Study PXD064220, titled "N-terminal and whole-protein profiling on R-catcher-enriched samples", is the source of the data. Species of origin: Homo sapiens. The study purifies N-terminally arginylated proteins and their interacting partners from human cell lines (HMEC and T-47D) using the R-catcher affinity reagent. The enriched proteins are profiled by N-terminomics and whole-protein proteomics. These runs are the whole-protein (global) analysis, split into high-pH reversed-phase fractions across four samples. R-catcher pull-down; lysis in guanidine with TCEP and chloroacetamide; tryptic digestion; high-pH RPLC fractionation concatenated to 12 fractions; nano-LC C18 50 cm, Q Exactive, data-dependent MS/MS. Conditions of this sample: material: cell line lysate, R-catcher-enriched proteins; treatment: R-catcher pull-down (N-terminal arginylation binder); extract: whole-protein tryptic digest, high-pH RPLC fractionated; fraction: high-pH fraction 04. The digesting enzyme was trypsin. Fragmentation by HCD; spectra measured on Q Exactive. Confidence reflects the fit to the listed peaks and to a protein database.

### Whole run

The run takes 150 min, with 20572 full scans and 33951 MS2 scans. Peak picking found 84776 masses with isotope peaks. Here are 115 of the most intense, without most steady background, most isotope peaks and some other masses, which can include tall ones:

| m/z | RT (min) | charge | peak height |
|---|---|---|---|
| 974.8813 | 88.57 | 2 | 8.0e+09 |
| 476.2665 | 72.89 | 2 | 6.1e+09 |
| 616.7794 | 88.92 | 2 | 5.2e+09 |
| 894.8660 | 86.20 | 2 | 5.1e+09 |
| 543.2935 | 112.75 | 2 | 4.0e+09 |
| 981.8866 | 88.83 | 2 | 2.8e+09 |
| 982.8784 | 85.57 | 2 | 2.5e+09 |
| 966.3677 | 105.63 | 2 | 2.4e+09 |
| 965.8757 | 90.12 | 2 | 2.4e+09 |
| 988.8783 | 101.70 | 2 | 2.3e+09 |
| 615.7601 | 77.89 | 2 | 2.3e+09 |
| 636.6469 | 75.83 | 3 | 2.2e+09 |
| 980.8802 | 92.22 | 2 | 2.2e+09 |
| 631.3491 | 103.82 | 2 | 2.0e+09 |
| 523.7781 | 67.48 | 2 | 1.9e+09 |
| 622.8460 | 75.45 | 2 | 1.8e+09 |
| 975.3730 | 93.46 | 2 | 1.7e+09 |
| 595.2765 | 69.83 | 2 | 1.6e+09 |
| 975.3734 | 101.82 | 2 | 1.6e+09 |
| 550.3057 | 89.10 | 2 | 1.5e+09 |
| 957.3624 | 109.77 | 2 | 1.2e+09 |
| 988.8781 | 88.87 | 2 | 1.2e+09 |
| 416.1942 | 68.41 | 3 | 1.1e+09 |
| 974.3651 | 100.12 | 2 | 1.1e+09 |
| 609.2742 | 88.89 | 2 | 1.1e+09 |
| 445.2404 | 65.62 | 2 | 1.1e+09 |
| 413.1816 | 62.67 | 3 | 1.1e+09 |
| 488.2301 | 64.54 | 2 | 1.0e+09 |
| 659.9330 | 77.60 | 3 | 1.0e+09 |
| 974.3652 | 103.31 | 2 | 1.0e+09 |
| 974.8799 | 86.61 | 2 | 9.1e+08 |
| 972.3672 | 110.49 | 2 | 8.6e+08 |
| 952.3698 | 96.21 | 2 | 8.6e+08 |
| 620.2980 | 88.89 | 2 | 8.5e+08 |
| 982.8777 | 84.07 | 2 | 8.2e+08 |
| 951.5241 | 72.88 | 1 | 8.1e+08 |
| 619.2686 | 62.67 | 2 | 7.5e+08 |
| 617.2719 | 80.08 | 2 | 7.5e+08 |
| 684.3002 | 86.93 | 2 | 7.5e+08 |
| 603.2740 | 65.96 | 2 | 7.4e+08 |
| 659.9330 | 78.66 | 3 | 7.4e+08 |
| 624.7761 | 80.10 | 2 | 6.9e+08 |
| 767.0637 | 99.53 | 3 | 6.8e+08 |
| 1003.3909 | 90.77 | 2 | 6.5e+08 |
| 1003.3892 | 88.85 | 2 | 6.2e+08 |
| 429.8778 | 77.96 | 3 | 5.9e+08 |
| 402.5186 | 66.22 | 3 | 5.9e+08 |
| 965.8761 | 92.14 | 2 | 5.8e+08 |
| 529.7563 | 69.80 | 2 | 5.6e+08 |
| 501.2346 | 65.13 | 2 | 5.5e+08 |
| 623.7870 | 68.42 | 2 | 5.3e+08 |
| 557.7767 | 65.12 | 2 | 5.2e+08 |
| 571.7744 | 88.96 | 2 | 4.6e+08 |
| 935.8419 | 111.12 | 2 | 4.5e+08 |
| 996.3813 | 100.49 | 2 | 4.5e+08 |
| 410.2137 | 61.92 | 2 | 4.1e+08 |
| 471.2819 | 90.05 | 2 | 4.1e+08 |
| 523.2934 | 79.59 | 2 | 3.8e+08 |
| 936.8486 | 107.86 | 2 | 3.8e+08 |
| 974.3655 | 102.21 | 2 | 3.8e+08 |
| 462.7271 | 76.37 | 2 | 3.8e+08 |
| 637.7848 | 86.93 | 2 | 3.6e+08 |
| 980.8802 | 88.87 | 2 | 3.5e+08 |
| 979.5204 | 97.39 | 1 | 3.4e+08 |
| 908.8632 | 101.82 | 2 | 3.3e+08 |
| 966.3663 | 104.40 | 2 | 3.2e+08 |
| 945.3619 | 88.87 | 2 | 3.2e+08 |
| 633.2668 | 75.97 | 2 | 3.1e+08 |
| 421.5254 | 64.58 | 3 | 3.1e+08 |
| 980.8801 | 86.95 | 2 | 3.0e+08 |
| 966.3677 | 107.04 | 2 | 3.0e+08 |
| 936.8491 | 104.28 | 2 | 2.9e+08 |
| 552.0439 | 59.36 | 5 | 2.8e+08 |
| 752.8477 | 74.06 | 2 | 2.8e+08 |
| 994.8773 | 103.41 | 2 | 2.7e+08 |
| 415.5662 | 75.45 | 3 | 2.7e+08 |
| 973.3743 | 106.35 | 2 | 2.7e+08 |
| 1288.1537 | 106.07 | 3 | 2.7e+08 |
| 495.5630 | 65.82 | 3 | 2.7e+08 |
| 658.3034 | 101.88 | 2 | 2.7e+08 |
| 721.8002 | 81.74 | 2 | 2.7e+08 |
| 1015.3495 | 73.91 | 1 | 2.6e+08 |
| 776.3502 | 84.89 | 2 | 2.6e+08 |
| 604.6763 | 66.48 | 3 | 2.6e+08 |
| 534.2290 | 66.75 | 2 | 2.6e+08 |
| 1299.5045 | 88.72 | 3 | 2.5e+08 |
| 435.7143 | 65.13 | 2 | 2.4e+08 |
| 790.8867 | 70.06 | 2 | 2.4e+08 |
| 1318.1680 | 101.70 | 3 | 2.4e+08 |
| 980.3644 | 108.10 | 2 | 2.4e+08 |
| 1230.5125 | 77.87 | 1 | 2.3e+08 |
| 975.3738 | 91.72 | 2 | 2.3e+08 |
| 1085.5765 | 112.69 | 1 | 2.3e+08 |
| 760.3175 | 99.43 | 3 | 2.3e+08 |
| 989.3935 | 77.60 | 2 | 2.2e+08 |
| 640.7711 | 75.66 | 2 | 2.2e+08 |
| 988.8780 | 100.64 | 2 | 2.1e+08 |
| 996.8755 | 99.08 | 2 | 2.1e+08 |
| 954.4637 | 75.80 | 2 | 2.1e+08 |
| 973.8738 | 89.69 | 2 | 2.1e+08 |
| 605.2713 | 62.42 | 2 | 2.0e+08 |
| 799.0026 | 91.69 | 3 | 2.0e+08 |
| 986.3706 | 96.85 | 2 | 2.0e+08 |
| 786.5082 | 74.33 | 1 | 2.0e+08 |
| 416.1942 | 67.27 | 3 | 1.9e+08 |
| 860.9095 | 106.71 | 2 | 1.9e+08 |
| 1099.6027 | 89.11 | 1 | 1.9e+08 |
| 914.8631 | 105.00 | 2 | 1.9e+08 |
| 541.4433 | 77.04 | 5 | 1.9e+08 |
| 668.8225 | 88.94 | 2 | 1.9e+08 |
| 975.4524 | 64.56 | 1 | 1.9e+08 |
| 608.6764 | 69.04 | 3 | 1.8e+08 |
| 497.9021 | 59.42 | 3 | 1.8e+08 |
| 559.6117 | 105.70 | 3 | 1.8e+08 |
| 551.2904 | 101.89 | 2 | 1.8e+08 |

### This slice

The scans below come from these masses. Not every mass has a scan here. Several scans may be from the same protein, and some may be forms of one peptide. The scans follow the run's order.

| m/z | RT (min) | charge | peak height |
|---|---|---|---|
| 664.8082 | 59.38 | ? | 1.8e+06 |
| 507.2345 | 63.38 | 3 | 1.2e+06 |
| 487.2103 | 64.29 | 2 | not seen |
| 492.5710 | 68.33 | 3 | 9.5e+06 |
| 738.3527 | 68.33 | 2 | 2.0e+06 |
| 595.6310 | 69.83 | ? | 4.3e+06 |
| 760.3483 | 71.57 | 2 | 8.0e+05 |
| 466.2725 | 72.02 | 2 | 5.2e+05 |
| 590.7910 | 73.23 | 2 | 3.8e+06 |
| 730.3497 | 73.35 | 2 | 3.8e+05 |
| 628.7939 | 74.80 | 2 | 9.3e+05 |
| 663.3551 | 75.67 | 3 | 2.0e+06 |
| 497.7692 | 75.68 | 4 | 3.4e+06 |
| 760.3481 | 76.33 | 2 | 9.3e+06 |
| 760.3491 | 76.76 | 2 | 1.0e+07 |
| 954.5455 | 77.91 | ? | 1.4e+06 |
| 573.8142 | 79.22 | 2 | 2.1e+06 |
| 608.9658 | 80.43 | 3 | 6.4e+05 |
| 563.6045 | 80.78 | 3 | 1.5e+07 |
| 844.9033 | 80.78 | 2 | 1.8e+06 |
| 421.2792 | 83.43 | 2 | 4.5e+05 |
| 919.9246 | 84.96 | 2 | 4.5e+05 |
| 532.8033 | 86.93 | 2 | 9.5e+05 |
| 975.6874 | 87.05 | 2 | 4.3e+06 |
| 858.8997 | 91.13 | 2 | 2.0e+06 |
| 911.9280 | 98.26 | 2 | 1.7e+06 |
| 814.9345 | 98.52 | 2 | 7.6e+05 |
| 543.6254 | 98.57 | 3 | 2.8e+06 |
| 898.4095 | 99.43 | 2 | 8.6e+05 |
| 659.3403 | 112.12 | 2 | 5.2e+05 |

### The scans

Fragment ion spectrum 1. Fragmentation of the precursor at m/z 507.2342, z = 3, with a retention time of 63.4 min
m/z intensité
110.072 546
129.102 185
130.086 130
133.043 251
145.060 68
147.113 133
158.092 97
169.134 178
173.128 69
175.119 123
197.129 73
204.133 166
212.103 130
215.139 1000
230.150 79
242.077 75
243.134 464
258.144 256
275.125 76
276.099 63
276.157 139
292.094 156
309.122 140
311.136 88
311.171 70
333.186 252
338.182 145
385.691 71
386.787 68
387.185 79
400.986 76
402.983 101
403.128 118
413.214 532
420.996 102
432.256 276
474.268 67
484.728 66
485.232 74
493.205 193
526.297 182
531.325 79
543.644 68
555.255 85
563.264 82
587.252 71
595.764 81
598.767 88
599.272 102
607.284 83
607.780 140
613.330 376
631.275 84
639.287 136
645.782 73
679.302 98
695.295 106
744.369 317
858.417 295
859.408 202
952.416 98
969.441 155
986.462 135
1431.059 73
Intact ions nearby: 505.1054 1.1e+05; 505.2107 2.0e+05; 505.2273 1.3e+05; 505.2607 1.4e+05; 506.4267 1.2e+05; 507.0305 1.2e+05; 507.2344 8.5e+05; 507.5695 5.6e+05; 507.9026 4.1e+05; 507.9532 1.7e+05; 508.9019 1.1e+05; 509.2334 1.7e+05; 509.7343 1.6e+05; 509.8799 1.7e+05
Identified fragments:
| m/z | ion |
|---|---|
| 147.113 | y1 +K |
| 276.157 | y2 +T(fo) |
| 413.214 | y3 +H |
| 526.297 | y4 +I |
| 613.330 | y5 +S |
| 744.369 | y6 +M |
| 858.417 | y7 +N |
| 986.462 | y8 +Q |
| 595.764 | y10++ +GM(ox) |
| 639.287 | y11++ +S |
| 243.134 | b2 +LE |
| 387.185 | b4 +SG |
| 129.102 | y1-H2O |
| 130.086 | y1-NH3 |
| 258.144 | y2-H2O |
| 969.441 | y8-NH3 |
| 484.728 | y8-H2O++ |
| 485.232 | y8-NH3++ |
| 587.252 | y10-NH3++ |
| 607.284 | y11-CH4SO++ |
| 695.295 | y12-NH3++ |
| 215.139 | a2 |
| 145.060 | internal-SG |
| 276.099 | internal-M(ox)Q |
| 292.094 | internal-SGM(ox) |
| 338.182 | internal-SIH |
| 110.072 | Imm-H |
What it could be:
- LESGM(ox)QNMSIHT(fo)K | 0.90

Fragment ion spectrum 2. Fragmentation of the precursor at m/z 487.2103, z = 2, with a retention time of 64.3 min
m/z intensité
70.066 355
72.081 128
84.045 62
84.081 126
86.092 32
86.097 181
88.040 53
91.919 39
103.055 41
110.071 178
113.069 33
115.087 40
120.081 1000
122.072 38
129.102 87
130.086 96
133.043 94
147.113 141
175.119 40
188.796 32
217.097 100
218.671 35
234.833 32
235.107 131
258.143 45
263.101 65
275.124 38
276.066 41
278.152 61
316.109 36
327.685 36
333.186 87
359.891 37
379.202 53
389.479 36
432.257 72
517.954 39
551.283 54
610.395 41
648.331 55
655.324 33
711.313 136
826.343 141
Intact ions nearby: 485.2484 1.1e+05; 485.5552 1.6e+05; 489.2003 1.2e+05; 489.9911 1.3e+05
Identified fragments:
| m/z | ion |
|---|---|
| 147.113 | y1 +K |
| 278.152 | y2 +M |
| 379.202 | y3 +T |
| 551.283 | y5 +TA |
| 711.313 | y6 +C(cam) |
| 826.343 | y7 +D |
| 263.101 | b2 +FD |
| 129.102 | y1-H2O |
| 130.086 | y1-NH3 |
| 235.107 | a2 |
| 276.066 | internal-DC(cam) |
| 84.081 | Imm-K-NH3 |
| 88.040 | Imm-D |
| 120.081 | Imm-F |
| 133.043 | Imm-C(cam) |
What it could be:
- FDC(cam)TATMK | 0.99

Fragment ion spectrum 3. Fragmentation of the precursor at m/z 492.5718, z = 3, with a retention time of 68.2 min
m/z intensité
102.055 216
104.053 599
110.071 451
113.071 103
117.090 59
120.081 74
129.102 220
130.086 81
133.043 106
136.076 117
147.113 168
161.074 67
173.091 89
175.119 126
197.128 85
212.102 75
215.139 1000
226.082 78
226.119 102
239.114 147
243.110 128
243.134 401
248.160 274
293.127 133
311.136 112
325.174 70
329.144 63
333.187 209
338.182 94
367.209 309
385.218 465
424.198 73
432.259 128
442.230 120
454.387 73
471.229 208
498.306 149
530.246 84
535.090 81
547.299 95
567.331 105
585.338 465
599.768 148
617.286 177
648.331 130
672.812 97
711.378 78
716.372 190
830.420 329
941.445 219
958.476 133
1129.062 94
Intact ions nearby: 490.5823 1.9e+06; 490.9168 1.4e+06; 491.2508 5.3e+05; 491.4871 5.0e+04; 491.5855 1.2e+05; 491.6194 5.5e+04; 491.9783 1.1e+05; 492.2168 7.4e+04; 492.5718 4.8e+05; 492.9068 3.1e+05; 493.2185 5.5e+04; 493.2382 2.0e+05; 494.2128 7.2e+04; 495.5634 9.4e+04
Against scan 1, this peptide measures about 43.99 Da lighter. The peaks in common include scan 1's b2 and y1. Moved by the same mass, divided by the ion's charge: that scan's y11++ to 617.286.
Identified fragments:
| m/z | ion |
|---|---|
| 147.113 | y1 +K |
| 248.160 | y2 +T |
| 385.218 | y3 +H |
| 498.306 | y4 +I |
| 585.338 | y5 +S |
| 716.372 | y6 +M |
| 830.420 | y7 +N |
| 958.476 | y8 +Q |
| 617.286 | y11++ +SGM |
| 243.134 | b2 +LE |
| 129.102 | y1-H2O |
| 130.086 | y1-NH3 |
| 367.209 | y3-H2O |
| 567.331 | y5-H2O |
| 941.445 | y8-NH3 |
| 471.229 | y8-NH3++ |
| 672.812 | y12-H2O++ |
| 215.139 | a2 |
| 239.114 | internal-HT |
| 243.110 | internal-QN |
| 338.182 | internal-SIH |
| 102.055 | Imm-E |
| 104.053 | Imm-M |
| 110.071 | Imm-H |
What it could be:
- LESGMQNMSIHTK | 0.99

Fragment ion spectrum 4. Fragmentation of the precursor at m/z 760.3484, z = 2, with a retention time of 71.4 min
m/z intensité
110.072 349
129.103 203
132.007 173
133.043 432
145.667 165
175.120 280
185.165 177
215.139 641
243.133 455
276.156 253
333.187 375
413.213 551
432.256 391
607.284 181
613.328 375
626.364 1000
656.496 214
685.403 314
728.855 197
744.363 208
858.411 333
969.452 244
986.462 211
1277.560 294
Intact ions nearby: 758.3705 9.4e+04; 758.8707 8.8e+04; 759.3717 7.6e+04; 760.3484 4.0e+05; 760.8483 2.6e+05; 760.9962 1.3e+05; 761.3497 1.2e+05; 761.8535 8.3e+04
The same neutral mass as scan 1, in a different charge state, but 8 min later. Recurring here: that scan's b2, y2, y3, y5, y6, y7 and y8.
Identified fragments:
| m/z | ion |
|---|---|
| 276.156 | y2 +T(fo)K |
| 413.213 | y3 +H |
| 613.328 | y5 +SI |
| 744.363 | y6 +M |
| 858.411 | y7 +N |
| 986.462 | y8 +Q |
| 1277.560 | y11 +SGM(ox) |
| 243.133 | b2 +LE |
| 129.103 | y1-H2O |
| 969.452 | y8-NH3 |
| 215.139 | a2 |
| 110.072 | Imm-H |
What it could be:
- LESGM(ox)QNMSIHT(fo)K | 0.85

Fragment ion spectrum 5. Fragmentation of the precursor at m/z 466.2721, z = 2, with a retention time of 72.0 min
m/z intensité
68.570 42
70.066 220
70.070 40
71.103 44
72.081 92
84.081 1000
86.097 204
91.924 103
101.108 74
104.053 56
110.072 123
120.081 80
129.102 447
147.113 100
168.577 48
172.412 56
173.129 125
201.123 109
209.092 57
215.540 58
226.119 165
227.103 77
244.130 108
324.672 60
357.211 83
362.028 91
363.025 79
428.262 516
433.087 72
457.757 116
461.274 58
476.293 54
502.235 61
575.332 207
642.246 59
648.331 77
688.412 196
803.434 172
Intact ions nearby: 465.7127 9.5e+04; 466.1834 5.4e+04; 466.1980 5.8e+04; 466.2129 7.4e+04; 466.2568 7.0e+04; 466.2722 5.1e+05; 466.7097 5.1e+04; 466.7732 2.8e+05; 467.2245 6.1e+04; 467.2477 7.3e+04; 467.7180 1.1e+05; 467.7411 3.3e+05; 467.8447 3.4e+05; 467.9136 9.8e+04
Identified fragments:
| m/z | ion |
|---|---|
| 428.262 | y4 |
| 575.332 | y5 +F |
| 688.412 | y6 +L |
| 803.434 | y7 +D |
| 244.130 | b2 +KD |
| 357.211 | b3 +L |
| 226.119 | b2-H2O |
| 227.103 | b2-NH3 |
| 101.108 | a1 |
| 457.757 | parent-NH3++ |
| 70.066 | Imm-P |
| 72.081 | Imm-V |
| 84.081 | Imm-K-NH3 |
| 86.097 | Imm-L/I |
| 120.081 | Imm-F |
What it could be:
- KDLFPVGR | 0.95

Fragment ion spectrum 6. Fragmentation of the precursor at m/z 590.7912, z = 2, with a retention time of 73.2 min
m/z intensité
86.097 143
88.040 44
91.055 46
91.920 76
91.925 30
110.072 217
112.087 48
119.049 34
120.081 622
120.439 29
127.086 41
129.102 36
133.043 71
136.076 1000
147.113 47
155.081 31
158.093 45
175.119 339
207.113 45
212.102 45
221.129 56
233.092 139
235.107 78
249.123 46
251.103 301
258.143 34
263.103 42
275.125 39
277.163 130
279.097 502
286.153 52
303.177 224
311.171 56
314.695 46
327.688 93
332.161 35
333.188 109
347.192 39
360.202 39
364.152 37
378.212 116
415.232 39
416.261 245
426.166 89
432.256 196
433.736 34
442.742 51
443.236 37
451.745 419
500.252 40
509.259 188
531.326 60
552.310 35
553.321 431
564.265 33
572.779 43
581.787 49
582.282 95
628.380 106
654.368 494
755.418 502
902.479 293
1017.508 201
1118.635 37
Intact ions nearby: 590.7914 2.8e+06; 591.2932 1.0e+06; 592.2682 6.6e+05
Identified fragments:
| m/z | ion |
|---|---|
| 175.119 | y1 +R |
| 303.177 | y2 +Q |
| 416.261 | y3 +I |
| 553.321 | y4 +H |
| 277.163 | y4++ |
| 654.368 | y5 +T |
| 327.688 | y5++ |
| 755.418 | y6 +T |
| 378.212 | y6++ |
| 902.479 | y7 +F |
| 451.745 | y7++ |
| 1017.508 | y8 +D |
| 509.259 | y8++ |
| 279.097 | b2 +YD |
| 426.166 | b3 +F |
| 158.093 | y1-NH3 |
| 286.153 | y2-NH3 |
| 442.742 | y7-H2O++ |
| 443.236 | y7-NH3++ |
| 500.252 | y8-H2O++ |
| 251.103 | a2 |
| 581.787 | parent-H2O++ |
| 582.282 | parent-NH3++ |
| 221.129 | internal-FT-CO |
| 235.107 | internal-DF-CO |
| 249.123 | internal-FT |
| 263.103 | internal-DF |
| 364.152 | internal-DFT |
| 86.097 | Imm-L/I |
| 88.040 | Imm-D |
| 110.072 | Imm-H |
| 112.087 | Imm-R-NH3 |
| 120.081 | Imm-F |
| 136.076 | Imm-Y |
What it could be:
- YDFTTHIQR | 0.99

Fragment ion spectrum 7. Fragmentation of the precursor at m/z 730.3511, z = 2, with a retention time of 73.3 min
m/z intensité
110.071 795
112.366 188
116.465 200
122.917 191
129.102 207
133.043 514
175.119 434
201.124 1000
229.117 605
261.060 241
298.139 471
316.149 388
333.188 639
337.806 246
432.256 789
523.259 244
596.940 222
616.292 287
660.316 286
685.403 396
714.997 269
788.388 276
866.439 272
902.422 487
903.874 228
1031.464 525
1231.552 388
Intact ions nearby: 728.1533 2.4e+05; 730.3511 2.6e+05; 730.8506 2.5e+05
Identified fragments:
| m/z | ion |
|---|---|
| 175.119 | y1 +R |
| 523.259 | y4 +AYN |
| 660.316 | y5 +H |
| 788.388 | y7 +GA |
| 902.422 | y8 +N |
| 1031.464 | y9 +E |
| 616.292 | y11++ +SL |
| 229.117 | b2 +DL |
| 316.149 | b3 +S |
| 298.139 | b3-H2O |
| 201.124 | a2 |
| 110.071 | Imm-H |
What it could be:
- DLSLENGAHAYNR | 0.99

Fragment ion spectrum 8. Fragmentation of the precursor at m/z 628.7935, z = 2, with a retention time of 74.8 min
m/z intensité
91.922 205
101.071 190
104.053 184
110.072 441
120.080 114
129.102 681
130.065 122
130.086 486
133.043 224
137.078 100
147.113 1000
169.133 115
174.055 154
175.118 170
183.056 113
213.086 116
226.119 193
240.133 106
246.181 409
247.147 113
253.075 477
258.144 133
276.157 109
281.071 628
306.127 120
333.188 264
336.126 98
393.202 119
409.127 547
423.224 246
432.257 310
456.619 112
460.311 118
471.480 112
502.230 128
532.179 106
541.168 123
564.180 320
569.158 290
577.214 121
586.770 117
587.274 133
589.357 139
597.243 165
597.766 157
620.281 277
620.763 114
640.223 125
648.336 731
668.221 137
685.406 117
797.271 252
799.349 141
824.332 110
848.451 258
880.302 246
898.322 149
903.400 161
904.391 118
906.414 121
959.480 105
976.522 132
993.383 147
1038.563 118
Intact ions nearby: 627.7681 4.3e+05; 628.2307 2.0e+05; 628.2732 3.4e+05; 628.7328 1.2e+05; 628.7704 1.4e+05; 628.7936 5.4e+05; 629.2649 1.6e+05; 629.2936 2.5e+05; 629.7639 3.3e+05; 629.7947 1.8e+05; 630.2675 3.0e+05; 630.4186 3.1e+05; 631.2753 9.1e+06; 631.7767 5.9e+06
Identified fragments:
| m/z | ion |
|---|---|
| 147.113 | y1 +K |
| 246.181 | y2 +V |
| 460.311 | y4 +TI |
| 589.357 | y5 +E |
| 848.451 | y7 +C(cam)V |
| 976.522 | y8 +Q |
| 281.071 | b2 +C(pyrocam)H |
| 409.127 | b3 +Q |
| 569.158 | b4 +C(cam) |
| 668.221 | b5 +V |
| 797.271 | b6 +E |
| 898.322 | b7 +T |
| 129.102 | y1-H2O |
| 130.086 | y1-NH3 |
| 959.480 | y8-NH3 |
| 880.302 | b7-H2O |
| 993.383 | b8-H2O |
| 253.075 | a2 |
| 541.168 | a4 |
| 620.281 | parent-NH3++ |
| 101.071 | Imm-Q |
| 110.072 | Imm-H |
| 133.043 | Imm-C(cam) |
What it could be:
- C(pyrocam)HQC(cam)VETIVK | 0.75

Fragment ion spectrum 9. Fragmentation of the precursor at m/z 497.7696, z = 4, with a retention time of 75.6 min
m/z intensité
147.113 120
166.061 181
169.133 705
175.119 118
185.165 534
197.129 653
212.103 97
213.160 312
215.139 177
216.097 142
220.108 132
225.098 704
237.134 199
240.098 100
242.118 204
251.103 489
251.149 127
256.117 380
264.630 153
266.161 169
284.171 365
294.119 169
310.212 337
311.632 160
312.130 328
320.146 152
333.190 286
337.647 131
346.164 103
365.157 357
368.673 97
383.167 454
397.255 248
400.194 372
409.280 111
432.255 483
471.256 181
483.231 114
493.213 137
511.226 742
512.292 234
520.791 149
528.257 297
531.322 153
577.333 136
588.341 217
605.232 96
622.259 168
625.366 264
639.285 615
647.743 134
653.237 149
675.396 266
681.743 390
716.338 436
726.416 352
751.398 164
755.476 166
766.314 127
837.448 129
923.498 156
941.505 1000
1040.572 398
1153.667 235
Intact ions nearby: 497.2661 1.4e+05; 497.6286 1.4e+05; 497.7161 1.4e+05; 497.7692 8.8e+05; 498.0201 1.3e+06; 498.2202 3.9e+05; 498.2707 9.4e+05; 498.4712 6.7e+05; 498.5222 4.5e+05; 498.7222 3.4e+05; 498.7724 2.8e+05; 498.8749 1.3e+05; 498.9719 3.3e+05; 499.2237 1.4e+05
Identified fragments:
| m/z | ion |
|---|---|
| 147.113 | y1 +K |
| 284.171 | y2 +H |
| 397.255 | y3 +I |
| 625.366 | y5 +LD |
| 726.416 | y6 +T |
| 941.505 | y8 +SQ |
| 471.256 | y8++ |
| 1040.572 | y9 +V |
| 520.791 | y9++ |
| 1153.667 | y10 +L |
| 577.333 | y10++ |
| 675.396 | y12++ +PV |
| 225.098 | b2 +SH |
| 312.130 | b3 +S |
| 383.167 | b4 +A |
| 511.226 | b5 +Q |
| 256.117 | b5++ |
| 639.285 | b6 +Q |
| 320.146 | b6++ |
| 368.673 | b7++ +P |
| 266.161 | y2-H2O |
| 837.448 | y7-NH3 |
| 923.498 | y8-H2O |
| 294.119 | b3-H2O |
| 365.157 | b4-H2O |
| 493.213 | b5-H2O |
| 622.259 | b6-NH3 |
| 311.632 | b6-NH3++ |
| 483.231 | a5 |
| 169.133 | internal-PV-CO |
| 185.165 | internal-VL-CO |
| 197.129 | internal-PV |
| 213.160 | internal-VL |
| 215.139 | internal-TL |
| 216.097 | internal-SQ |
| 251.149 | internal-IH |
| 310.212 | internal-PVL |
| 409.280 | internal-PVLV |
What it could be:
- SHSAQQPVLVSQTLDIHK | 0.99

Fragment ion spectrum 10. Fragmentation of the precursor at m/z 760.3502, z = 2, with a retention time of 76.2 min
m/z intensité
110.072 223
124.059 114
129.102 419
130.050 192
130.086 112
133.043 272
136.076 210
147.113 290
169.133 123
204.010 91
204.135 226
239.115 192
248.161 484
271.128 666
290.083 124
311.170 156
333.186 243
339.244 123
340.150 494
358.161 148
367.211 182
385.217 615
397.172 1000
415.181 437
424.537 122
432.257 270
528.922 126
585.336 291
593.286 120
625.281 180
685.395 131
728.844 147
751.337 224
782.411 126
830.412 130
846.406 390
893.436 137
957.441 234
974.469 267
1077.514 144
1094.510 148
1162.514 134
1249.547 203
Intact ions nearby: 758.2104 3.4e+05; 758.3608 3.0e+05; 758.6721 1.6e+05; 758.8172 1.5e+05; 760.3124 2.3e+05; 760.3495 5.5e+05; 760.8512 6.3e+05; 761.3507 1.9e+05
Against scan 3, this peptide measures about 43.99 Da heavier. Recurring here: scan 3's y1, y2, y3 and y5.
Identified fragments:
| m/z | ion |
|---|---|
| 147.113 | y1 +K |
| 248.161 | y2 +T |
| 385.217 | y3 +H |
| 585.336 | y5 +SI |
| 846.406 | y7 +NM(ox) |
| 974.469 | y8 +Q |
| 1162.514 | y10 +GM |
| 1249.547 | y11 +S |
| 625.281 | y11++ |
| 271.128 | b2 +(fo)-LE |
| 358.161 | b3 +S |
| 415.181 | b4 +G |
| 129.102 | y1-H2O |
| 130.086 | y1-NH3 |
| 367.211 | y3-H2O |
| 782.411 | y7-CH4SO |
| 957.441 | y8-NH3 |
| 593.286 | y11-CH4SO++ |
| 340.150 | b3-H2O |
| 397.172 | b4-H2O |
| 751.337 | parent-H2O++ |
| 239.115 | internal-HT |
| 110.072 | Imm-H |
What it could be:
- (fo)-LESGMQNM(ox)SIHTK | 0.90

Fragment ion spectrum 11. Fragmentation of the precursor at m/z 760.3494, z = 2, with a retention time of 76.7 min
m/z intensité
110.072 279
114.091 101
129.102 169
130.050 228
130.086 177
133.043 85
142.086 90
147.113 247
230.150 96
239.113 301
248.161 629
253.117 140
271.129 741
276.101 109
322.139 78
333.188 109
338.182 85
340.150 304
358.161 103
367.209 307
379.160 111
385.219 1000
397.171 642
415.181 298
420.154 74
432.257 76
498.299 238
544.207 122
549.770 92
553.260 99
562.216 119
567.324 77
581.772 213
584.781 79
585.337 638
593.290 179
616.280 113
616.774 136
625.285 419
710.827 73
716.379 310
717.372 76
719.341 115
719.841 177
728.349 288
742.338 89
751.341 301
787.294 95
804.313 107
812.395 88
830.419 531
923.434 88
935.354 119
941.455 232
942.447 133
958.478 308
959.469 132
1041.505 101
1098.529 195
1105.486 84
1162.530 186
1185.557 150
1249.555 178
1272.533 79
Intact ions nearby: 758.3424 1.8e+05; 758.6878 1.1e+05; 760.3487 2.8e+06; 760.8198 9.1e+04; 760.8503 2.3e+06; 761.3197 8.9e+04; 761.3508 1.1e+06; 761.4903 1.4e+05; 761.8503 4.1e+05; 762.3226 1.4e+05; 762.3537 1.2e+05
The same precursor as scan 10. A modification may sit on another residue here, which would move the fragments between the two sites. The peaks in common include scan 10's b4, y1, y2, y3, y5, y10, y11 and y11++.
Identified fragments:
| m/z | ion |
|---|---|
| 147.113 | y1 +K |
| 248.161 | y2 +T |
| 385.219 | y3 +H |
| 498.299 | y4 +I |
| 585.337 | y5 +S |
| 716.379 | y6 +M |
| 830.419 | y7 +N |
| 958.478 | y8 +Q |
| 553.260 | y9++ +M(ox) |
| 1162.530 | y10 +G |
| 581.772 | y10++ |
| 1249.555 | y11 +S |
| 625.285 | y11++ |
| 142.086 | b1 +(fo)-L |
| 271.129 | b2 +E |
| 358.161 | b3 +S |
| 415.181 | b4 +G |
| 562.216 | b5 +M(ox) |
| 804.313 | b7 +QN |
| 935.354 | b8 +M |
| 1272.533 | b11 +SIH |
| 129.102 | y1-H2O |
| 130.086 | y1-NH3 |
| 230.150 | y2-H2O |
| 367.209 | y3-H2O |
| 567.324 | y5-H2O |
| 812.395 | y7-H2O |
| 941.455 | y8-NH3 |
| 1098.529 | y10-CH4SO |
| 549.770 | y10-CH4SO++ |
| 593.290 | y11-CH4SO++ |
| 616.280 | y11-H2O++ |
| 616.774 | y11-NH3++ |
| 253.117 | b2-H2O |
| 340.150 | b3-H2O |
| 397.171 | b4-H2O |
| 544.207 | b5-H2O |
| 787.294 | b7-NH3 |
| 114.091 | a1 |
| 728.349 | parent-CH4SO++ |
| 751.341 | parent-H2O++ |
| 239.113 | internal-HT |
| 276.101 | internal-M(ox)Q |
| 338.182 | internal-SIH |
| 420.154 | internal-SGM(ox)Q |
| 110.072 | Imm-H |
What it could be:
- (fo)-LESGM(ox)QNMSIHTK | 0.90

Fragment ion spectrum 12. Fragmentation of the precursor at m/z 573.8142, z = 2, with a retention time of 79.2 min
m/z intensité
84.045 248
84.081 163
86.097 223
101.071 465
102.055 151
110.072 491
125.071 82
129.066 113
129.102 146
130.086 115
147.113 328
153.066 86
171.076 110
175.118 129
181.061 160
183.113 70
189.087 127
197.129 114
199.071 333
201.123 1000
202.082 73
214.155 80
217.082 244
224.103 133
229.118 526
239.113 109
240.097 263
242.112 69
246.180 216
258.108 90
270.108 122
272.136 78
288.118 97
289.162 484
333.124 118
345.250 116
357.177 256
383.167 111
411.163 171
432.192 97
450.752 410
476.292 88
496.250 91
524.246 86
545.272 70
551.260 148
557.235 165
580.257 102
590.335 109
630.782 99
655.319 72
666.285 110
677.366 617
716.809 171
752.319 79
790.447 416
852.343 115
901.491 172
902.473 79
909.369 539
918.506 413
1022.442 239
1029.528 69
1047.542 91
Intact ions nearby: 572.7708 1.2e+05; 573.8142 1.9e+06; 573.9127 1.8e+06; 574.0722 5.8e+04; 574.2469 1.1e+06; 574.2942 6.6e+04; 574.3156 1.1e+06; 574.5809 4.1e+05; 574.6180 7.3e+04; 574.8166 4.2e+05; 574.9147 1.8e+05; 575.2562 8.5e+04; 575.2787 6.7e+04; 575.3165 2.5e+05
Identified fragments:
| m/z | ion |
|---|---|
| 147.113 | y1 +K |
| 246.180 | y2 +V |
| 345.250 | y3 +V |
| 476.292 | y4 +M |
| 590.335 | y5 +N |
| 677.366 | y6 +S |
| 790.447 | y7 +L |
| 918.506 | y8 +Q |
| 1047.542 | y9 +E |
| 229.118 | b2 +VE |
| 357.177 | b3 +Q |
| 129.102 | y1-H2O |
| 130.086 | y1-NH3 |
| 901.491 | y8-NH3 |
| 450.752 | y8-H2O++ |
| 1029.528 | y9-H2O |
| 201.123 | a2 |
| 202.082 | internal-SN |
| 240.097 | internal-EQ-H2O |
| 258.108 | internal-EQ |
| 333.124 | internal-SNM |
| 432.192 | internal-SNMV |
| 84.045 | Imm-E-H2O |
| 84.081 | Imm-K-NH3 |
| 86.097 | Imm-L/I |
| 101.071 | Imm-Q |
| 102.055 | Imm-E |
What it could be:
- VEQLSNMVVK | 0.99

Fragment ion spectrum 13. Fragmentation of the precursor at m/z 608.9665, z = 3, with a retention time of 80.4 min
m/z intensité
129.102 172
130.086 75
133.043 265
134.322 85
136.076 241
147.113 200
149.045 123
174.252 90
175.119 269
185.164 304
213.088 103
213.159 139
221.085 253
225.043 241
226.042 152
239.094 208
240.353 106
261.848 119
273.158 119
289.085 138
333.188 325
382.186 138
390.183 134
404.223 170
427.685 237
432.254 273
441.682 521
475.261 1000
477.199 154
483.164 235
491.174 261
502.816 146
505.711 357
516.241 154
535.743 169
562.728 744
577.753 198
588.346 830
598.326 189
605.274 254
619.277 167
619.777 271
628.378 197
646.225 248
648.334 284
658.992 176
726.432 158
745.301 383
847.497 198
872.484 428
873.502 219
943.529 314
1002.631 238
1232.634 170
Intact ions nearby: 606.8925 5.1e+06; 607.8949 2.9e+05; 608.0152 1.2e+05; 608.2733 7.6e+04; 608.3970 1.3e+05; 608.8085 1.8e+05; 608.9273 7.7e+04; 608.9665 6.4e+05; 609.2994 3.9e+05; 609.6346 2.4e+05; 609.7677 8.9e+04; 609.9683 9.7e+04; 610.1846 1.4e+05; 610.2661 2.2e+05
Identified fragments:
| m/z | ion |
|---|---|
| 175.119 | y1 +R |
| 404.223 | y3 +TQ |
| 475.261 | y4 +A |
| 588.346 | y5 +I |
| 872.484 | y8 +GNI |
| 943.529 | y9 +A |
| 289.085 | b2 +(fo)-ME |
| 483.164 | b4 +GH |
| 646.225 | b5 +Y |
| 745.301 | b6 +V |
| 441.682 | b7++ +H |
| 477.199 | b8++ +A |
| 505.711 | b9++ +G |
| 562.728 | b10++ +N |
| 619.277 | b11++ +I |
| 136.076 | Imm-Y |
What it could be:
- (fo)-MEGHYVHAGNIIATQR | 0.85

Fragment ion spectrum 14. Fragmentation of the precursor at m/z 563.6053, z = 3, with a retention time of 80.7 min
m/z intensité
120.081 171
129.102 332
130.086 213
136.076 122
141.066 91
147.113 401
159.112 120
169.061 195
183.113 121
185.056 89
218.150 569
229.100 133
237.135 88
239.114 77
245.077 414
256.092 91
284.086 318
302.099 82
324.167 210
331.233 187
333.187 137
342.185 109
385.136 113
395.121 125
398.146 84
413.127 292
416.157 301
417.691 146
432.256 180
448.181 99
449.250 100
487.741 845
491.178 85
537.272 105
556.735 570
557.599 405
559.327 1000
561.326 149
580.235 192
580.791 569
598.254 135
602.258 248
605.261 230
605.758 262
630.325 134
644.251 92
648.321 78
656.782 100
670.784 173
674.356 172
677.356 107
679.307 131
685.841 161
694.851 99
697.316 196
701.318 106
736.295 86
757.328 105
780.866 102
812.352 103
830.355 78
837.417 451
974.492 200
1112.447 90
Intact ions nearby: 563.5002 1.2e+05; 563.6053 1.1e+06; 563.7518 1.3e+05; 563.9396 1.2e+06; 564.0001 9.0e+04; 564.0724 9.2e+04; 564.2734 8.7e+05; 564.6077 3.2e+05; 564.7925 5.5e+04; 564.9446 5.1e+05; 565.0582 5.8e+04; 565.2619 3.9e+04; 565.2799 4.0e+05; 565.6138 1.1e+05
Identified fragments:
| m/z | ion |
|---|---|
| 147.113 | y1 +K |
| 218.150 | y2 +A |
| 331.233 | y3 +I |
| 559.327 | y5 +PM |
| 674.356 | y6 +D |
| 837.417 | y7 +Y |
| 487.741 | y8++ +H |
| 537.272 | y9++ +V |
| 580.791 | y10++ +S |
| 630.325 | y11++ +V |
| 694.851 | y12++ +E |
| 780.866 | y14++ +GD |
| 129.102 | y1-H2O |
| 130.086 | y1-NH3 |
| 685.841 | y12-H2O++ |
| 169.061 | b2-NH3 |
| 284.086 | b3-NH3 |
| 413.127 | b4-NH3 |
| 697.316 | b7-H2O |
| 417.691 | b8-H2O++ |
| 556.735 | b10-H2O++ |
| 605.261 | b11-H2O++ |
| 605.758 | b11-NH3++ |
| 670.784 | b12-H2O++ |
| 557.599 | parent-H2O+++ |
| 229.100 | internal-PM |
| 237.135 | internal-VH |
| 245.077 | internal-DE |
| 302.099 | internal-GDE |
| 324.167 | internal-SVH |
| 342.185 | internal-PMI |
| 416.157 | internal-HYD |
| 136.076 | Imm-Y |
What it could be:
- QGDEVSVHYDPMIAK | 0.99

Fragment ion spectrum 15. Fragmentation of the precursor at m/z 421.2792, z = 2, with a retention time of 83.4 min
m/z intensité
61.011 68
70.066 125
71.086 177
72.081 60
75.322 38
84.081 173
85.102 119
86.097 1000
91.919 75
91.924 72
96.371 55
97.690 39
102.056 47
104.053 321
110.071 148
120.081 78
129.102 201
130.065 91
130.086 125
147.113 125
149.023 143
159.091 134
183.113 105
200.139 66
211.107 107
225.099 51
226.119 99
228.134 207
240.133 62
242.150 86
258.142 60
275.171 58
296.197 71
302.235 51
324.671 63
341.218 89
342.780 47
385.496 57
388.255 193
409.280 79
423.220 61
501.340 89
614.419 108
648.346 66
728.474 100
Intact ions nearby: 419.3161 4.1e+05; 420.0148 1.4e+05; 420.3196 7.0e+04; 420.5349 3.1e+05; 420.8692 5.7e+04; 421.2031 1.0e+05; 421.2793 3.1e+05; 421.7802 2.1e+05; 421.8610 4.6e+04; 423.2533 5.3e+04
Identified fragments:
| m/z | ion |
|---|---|
| 147.113 | y1 +K |
| 275.171 | y2 +Q |
| 388.255 | y3 +L |
| 501.340 | y4 +I |
| 614.419 | y5 +L |
| 228.134 | b2 +LN |
| 341.218 | b3 +L |
| 129.102 | y1-H2O |
| 130.086 | y1-NH3 |
| 258.142 | y2-NH3 |
| 211.107 | b2-NH3 |
| 200.139 | a2 |
| 242.150 | internal-LQ |
| 84.081 | Imm-K-NH3 |
| 86.097 | Imm-L/I |
What it could be:
- LNLILQK | 0.99

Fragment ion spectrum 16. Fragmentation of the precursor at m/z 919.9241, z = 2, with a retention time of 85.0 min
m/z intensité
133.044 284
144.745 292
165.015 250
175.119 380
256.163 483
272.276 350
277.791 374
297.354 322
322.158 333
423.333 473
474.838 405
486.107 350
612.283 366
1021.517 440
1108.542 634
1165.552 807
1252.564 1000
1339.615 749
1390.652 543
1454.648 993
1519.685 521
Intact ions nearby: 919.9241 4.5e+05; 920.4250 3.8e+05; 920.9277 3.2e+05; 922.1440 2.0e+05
Identified fragments:
| m/z | ion |
|---|---|
| 175.119 | y1 +R |
| 322.158 | y2 +M(ox) |
| 1021.517 | y8 |
| 1108.542 | y9 +S |
| 1165.552 | y10 +G |
| 1252.564 | y11 +S |
| 1339.615 | y12 +S |
| 1454.648 | y13 +D |
| 256.163 | b3 +AAL |
| 1390.652 | y13-CH4SO |
| 1519.685 | y14-CH4SO |
What it could be:
- AALEDSSGSSELQEIM(ox)R | 0.99

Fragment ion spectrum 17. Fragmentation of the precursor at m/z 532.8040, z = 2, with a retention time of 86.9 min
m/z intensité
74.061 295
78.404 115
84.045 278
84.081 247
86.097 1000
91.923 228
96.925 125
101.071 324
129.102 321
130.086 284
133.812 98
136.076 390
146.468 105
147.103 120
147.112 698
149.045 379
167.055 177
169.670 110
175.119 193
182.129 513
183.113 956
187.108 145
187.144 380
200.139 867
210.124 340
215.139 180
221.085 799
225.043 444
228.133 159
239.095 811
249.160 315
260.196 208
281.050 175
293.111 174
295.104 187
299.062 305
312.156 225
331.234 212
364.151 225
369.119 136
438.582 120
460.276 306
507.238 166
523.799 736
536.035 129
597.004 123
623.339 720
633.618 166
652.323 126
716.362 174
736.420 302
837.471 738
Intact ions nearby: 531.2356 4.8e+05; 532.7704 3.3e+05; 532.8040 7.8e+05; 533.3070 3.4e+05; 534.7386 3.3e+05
Identified fragments:
| m/z | ion |
|---|---|
| 147.112 | y1 +K |
| 260.196 | y2 +L |
| 331.234 | y3 +A |
| 460.276 | y4 +E |
| 623.339 | y5 +Y |
| 736.420 | y6 +L |
| 837.471 | y7 +T |
| 228.133 | b2 +QV |
| 129.102 | y1-H2O |
| 130.086 | y1-NH3 |
| 210.124 | b2-H2O |
| 312.156 | b3-NH3 |
| 716.362 | b6-H2O |
| 101.071 | a1 |
| 200.139 | a2 |
| 523.799 | parent-H2O++ |
| 187.144 | internal-TL-CO |
| 215.139 | internal-TL |
| 293.111 | internal-YE |
| 364.151 | internal-YEA |
| 74.061 | Imm-T |
| 84.045 | Imm-E-H2O |
| 84.081 | Imm-K-NH3 |
| 86.097 | Imm-L/I |
| 136.076 | Imm-Y |
What it could be:
- QVTLYEALK | 0.99

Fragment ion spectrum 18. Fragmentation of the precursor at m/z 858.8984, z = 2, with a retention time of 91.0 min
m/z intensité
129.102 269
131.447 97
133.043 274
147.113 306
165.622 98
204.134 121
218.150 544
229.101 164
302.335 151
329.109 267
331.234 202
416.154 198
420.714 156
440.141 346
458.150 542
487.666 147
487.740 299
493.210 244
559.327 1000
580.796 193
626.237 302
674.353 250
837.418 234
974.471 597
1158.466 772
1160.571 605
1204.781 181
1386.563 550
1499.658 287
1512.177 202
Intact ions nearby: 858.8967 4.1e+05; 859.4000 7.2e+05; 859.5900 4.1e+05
Relative to scan 14, this peptide measures about 27.99 Da heavier. Recurring here: that scan's y1, y2, y3, y5, y6, y7, y8++ and y10++.
Identified fragments:
| m/z | ion |
|---|---|
| 147.113 | y1 +K |
| 218.150 | y2 +A |
| 331.234 | y3 +I |
| 559.327 | y5 +PM |
| 674.353 | y6 +D |
| 837.418 | y7 +Y |
| 974.471 | y8 +H |
| 487.740 | y8++ |
| 1160.571 | y10 +SV |
| 580.796 | y10++ |
| 329.109 | b3 +(fo)-QGD |
| 458.150 | b4 +E |
| 1158.466 | b10 |
| 1386.563 | b12 +PM |
| 1499.658 | b13 +I |
| 129.102 | y1-H2O |
| 440.141 | b4-H2O |
| 626.237 | b6-H2O |
| 229.101 | internal-PM |
| 416.154 | internal-HYD |
What it could be:
- (fo)-QGDEVSVHYDPMIAK | 0.90

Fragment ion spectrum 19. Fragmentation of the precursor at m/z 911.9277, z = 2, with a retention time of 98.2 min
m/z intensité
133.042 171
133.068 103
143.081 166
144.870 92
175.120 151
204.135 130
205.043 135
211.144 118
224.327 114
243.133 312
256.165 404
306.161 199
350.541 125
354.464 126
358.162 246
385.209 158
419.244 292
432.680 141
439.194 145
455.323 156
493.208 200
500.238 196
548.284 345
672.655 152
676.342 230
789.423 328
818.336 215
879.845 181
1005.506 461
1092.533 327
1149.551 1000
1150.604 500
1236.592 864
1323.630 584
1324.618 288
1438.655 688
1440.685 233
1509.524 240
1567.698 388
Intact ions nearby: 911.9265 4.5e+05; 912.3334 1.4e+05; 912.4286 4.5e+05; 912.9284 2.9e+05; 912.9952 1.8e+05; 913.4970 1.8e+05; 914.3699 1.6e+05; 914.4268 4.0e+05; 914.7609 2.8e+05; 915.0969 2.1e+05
Compared with scan 16, the neutral mass is about 15.99 Da lighter. Shared peaks include that scan's b3 and y1. Moved by the same mass: that scan's y2 to 306.161, y8 to 1005.506, y9 to 1092.533, y10 to 1149.551, y11 to 1236.592.
Identified fragments:
| m/z | ion |
|---|---|
| 175.120 | y1 +R |
| 306.161 | y2 +M |
| 419.244 | y3 +I |
| 548.284 | y4 +E |
| 676.342 | y5 +Q |
| 789.423 | y6 +L |
| 1005.506 | y8 +SE |
| 1092.533 | y9 +S |
| 1149.551 | y10 +G |
| 1236.592 | y11 +S |
| 1323.630 | y12 +S |
| 1438.655 | y13 +D |
| 1567.698 | y14 +E |
| 143.081 | b2 +AA |
| 256.165 | b3 +L |
| 385.209 | b4 +E |
| 500.238 | b5 +D |
| 243.133 | internal-LE |
| 358.162 | internal-LED |
What it could be:
- AALEDSSGSSELQEIMR | 0.99

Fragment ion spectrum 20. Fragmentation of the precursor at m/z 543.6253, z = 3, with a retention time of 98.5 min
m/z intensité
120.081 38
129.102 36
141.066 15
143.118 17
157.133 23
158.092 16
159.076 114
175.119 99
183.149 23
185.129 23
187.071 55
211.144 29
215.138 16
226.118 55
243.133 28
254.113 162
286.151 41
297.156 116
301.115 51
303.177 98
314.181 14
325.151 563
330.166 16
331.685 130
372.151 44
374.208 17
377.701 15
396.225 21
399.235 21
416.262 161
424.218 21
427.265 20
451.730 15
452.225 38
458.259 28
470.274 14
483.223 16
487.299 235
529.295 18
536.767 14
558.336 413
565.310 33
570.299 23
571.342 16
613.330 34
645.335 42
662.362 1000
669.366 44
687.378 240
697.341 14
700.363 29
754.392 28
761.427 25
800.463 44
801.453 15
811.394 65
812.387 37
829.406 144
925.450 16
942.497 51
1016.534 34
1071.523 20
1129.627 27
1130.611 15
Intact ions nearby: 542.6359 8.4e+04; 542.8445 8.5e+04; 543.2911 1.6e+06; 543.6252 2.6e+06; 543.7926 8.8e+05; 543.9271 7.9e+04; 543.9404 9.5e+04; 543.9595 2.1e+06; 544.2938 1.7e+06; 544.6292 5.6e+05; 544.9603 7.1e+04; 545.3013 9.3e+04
Identified fragments:
| m/z | ion |
|---|---|
| 175.119 | y1 +R |
| 303.177 | y2 +Q |
| 416.262 | y3 +L |
| 487.299 | y4 +A |
| 558.336 | y5 +A |
| 687.378 | y6 +E |
| 800.463 | y7 +L |
| 1016.534 | y9 +SE |
| 1129.627 | y10 +L |
| 565.310 | y10++ |
| 187.071 | b2 +DA |
| 301.115 | b3 +N |
| 372.151 | b4 +A |
| 613.330 | b6 +KL |
| 700.363 | b7 +S |
| 829.406 | b8 +E |
| 942.497 | b9 +L |
| 1071.523 | b10 +E |
| 158.092 | y1-NH3 |
| 286.151 | y2-NH3 |
| 399.235 | y3-NH3 |
| 470.274 | y4-NH3 |
| 669.366 | y6-H2O |
| 483.223 | b5-NH3 |
| 811.394 | b8-H2O |
| 812.387 | b8-NH3 |
| 159.076 | a2 |
| 157.133 | internal-AL-CO |
| 185.129 | internal-AL |
| 215.138 | internal-EL-CO |
| 243.133 | internal-EL |
| 314.181 | internal-NAK |
| 330.166 | internal-LSE |
| 427.265 | internal-NAKL |
| 458.259 | internal-KLSE |
What it could be:
- DANAKLSELEAALQR | 0.99

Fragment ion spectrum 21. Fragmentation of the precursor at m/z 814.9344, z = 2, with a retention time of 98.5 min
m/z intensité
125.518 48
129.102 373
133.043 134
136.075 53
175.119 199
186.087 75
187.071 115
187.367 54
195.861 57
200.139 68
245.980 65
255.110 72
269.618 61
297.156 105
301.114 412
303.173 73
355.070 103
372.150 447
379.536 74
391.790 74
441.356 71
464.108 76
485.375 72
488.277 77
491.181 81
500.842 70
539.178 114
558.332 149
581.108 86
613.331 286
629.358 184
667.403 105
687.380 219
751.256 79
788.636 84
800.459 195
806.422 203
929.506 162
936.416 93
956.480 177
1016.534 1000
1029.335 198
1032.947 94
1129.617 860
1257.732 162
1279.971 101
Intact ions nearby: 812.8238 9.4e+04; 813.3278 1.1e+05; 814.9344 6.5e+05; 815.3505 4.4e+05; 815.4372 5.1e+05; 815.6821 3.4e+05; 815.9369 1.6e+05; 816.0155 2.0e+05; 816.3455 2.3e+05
Same neutral mass as scan 20, at another charge and at about the same time. Recurring here: scan 20's b6, y1, y2, y5, y6, y7, y9 and y10.
Identified fragments:
| m/z | ion |
|---|---|
| 175.119 | y1 +R |
| 303.173 | y2 +Q |
| 558.332 | y5 +AAL |
| 687.380 | y6 +E |
| 800.459 | y7 +L |
| 929.506 | y8 +E |
| 1016.534 | y9 +S |
| 1129.617 | y10 +L |
| 1257.732 | y11 +K |
| 629.358 | y11++ |
| 187.071 | b2 +DA |
| 301.114 | b3 +N |
| 372.150 | b4 +A |
| 613.331 | b6 +KL |
| 806.422 | parent-NH3++ |
| 186.087 | internal-AN |
| 200.139 | internal-AK |
What it could be:
- DANAKLSELEAALQR | 0.99

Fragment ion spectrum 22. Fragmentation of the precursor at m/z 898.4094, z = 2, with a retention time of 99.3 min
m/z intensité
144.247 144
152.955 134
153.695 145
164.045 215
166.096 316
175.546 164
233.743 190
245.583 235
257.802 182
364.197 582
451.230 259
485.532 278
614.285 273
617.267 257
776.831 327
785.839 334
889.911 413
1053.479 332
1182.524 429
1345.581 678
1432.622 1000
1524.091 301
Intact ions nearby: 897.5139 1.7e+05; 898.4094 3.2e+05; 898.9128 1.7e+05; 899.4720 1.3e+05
Identified fragments:
| m/z | ion |
|---|---|
| 1053.479 | y8 |
| 1182.524 | y9 +E |
| 1345.581 | y10 +Y |
| 1432.622 | y11 +S |
| 364.197 | b3 +(fo)-VVH |
| 451.230 | b4 +S |
| 614.285 | b5 +Y |
| 776.831 | y12-NH3++ |
What it could be:
- (fo)-VVHSYEELEENYTR | 0.40

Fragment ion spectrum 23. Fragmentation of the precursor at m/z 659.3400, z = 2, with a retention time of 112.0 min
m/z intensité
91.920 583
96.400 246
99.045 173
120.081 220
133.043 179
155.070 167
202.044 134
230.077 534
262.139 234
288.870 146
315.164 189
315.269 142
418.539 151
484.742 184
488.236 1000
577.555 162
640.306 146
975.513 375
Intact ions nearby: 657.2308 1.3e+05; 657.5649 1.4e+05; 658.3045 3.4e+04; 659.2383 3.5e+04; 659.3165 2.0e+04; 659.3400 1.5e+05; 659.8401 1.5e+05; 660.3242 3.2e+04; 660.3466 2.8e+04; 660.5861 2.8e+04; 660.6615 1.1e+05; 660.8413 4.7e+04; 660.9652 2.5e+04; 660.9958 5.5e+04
Identified fragments:
| m/z | ion |
|---|---|
| 262.139 | y2 +DK |
| 488.236 | y4 +PE |
| 975.513 | y9 |
| 230.077 | b3 +DGG |
| 120.081 | Imm-F |
What it could be:
- DGGLGGLFLPEDK | 0.90

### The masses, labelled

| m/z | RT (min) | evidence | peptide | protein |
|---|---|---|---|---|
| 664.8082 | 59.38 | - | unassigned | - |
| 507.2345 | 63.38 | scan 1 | LESGM(ox)QNMSIHT(fo)K | KRT8 (or a close relative) |
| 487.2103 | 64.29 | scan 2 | FDC(cam)TATMK | PC |
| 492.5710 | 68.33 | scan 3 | LESGMQNMSIHTK | KRT8 (or a close relative) |
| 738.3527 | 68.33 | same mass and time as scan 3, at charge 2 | LESGMQNMSIHTK | KRT8 (or a close relative) |
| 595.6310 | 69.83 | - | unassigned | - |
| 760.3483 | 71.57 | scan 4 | LESGM(ox)QNMSIHT(fo)K | KRT8 (or a close relative) |
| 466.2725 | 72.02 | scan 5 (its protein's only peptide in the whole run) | KDLFPVGR | CRYZL1 (rests on one peptide) |
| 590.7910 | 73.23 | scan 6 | YDFTTHIQR | TRPS1 |
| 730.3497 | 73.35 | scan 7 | DLSLENGAHAYNR | DNMT1 |
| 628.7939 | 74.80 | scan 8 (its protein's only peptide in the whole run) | C(pyrocam)HQC(cam)VETIVK (uncertain) | ANKHD1, if the peptide is right (rests on one peptide) |
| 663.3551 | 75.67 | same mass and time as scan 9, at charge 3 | SHSAQQPVLVSQTLDIHK | TRPS1 |
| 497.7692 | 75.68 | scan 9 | SHSAQQPVLVSQTLDIHK | TRPS1 |
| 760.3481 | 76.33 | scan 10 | (fo)-LESGMQNM(ox)SIHTK | KRT8 (or a close relative) |
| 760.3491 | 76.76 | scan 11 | (fo)-LESGM(ox)QNMSIHTK | KRT8 (or a close relative) |
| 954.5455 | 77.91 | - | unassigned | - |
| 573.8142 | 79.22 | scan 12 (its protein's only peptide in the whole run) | VEQLSNMVVK | TGFB3 (rests on one peptide) |
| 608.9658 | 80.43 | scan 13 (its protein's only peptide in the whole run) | (fo)-MEGHYVHAGNIIATQR | MRPL27 (rests on one peptide) |
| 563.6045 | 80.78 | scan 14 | QGDEVSVHYDPMIAK | MCCC1 |
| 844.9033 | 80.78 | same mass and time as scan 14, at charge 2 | QGDEVSVHYDPMIAK | MCCC1 |
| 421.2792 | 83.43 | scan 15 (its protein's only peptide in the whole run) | LNLILQK | SKIL (or a close relative) (rests on one peptide) |
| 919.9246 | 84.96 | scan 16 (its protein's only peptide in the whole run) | AALEDSSGSSELQEIM(ox)R | EPS8 (rests on one peptide) |
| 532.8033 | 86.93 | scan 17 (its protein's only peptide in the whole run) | QVTLYEALK | RBBP8 (rests on one peptide) |
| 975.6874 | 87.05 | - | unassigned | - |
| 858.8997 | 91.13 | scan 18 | (fo)-QGDEVSVHYDPMIAK | MCCC1 |
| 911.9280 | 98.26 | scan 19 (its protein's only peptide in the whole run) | AALEDSSGSSELQEIMR | EPS8 (rests on one peptide) |
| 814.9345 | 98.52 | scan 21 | DANAKLSELEAALQR | KRT8 (or a close relative) |
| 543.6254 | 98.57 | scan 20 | DANAKLSELEAALQR | KRT8 (or a close relative) |
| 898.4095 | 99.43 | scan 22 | (fo)-VVHSYEELEENYTR (only a guess) | PC, if the peptide is right |
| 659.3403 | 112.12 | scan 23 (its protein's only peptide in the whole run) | DGGLGGLFLPEDK | RAB11FIP4 (rests on one peptide) |

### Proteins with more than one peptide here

- Scans 1, 3, 4, 10, 11, 20 and 21: 2 peptides of Keratin, type II cytoskeletal 8 (KRT8, P05787). These scans cover residues 348-362 and 402-414 of its 483 residues.
- Scans 6 and 9: 2 peptides of Zinc finger transcription factor Trps1 (TRPS1, Q9UHF7). These scans cover residues 1013-1030 and 1256-1264 of its 1281 residues.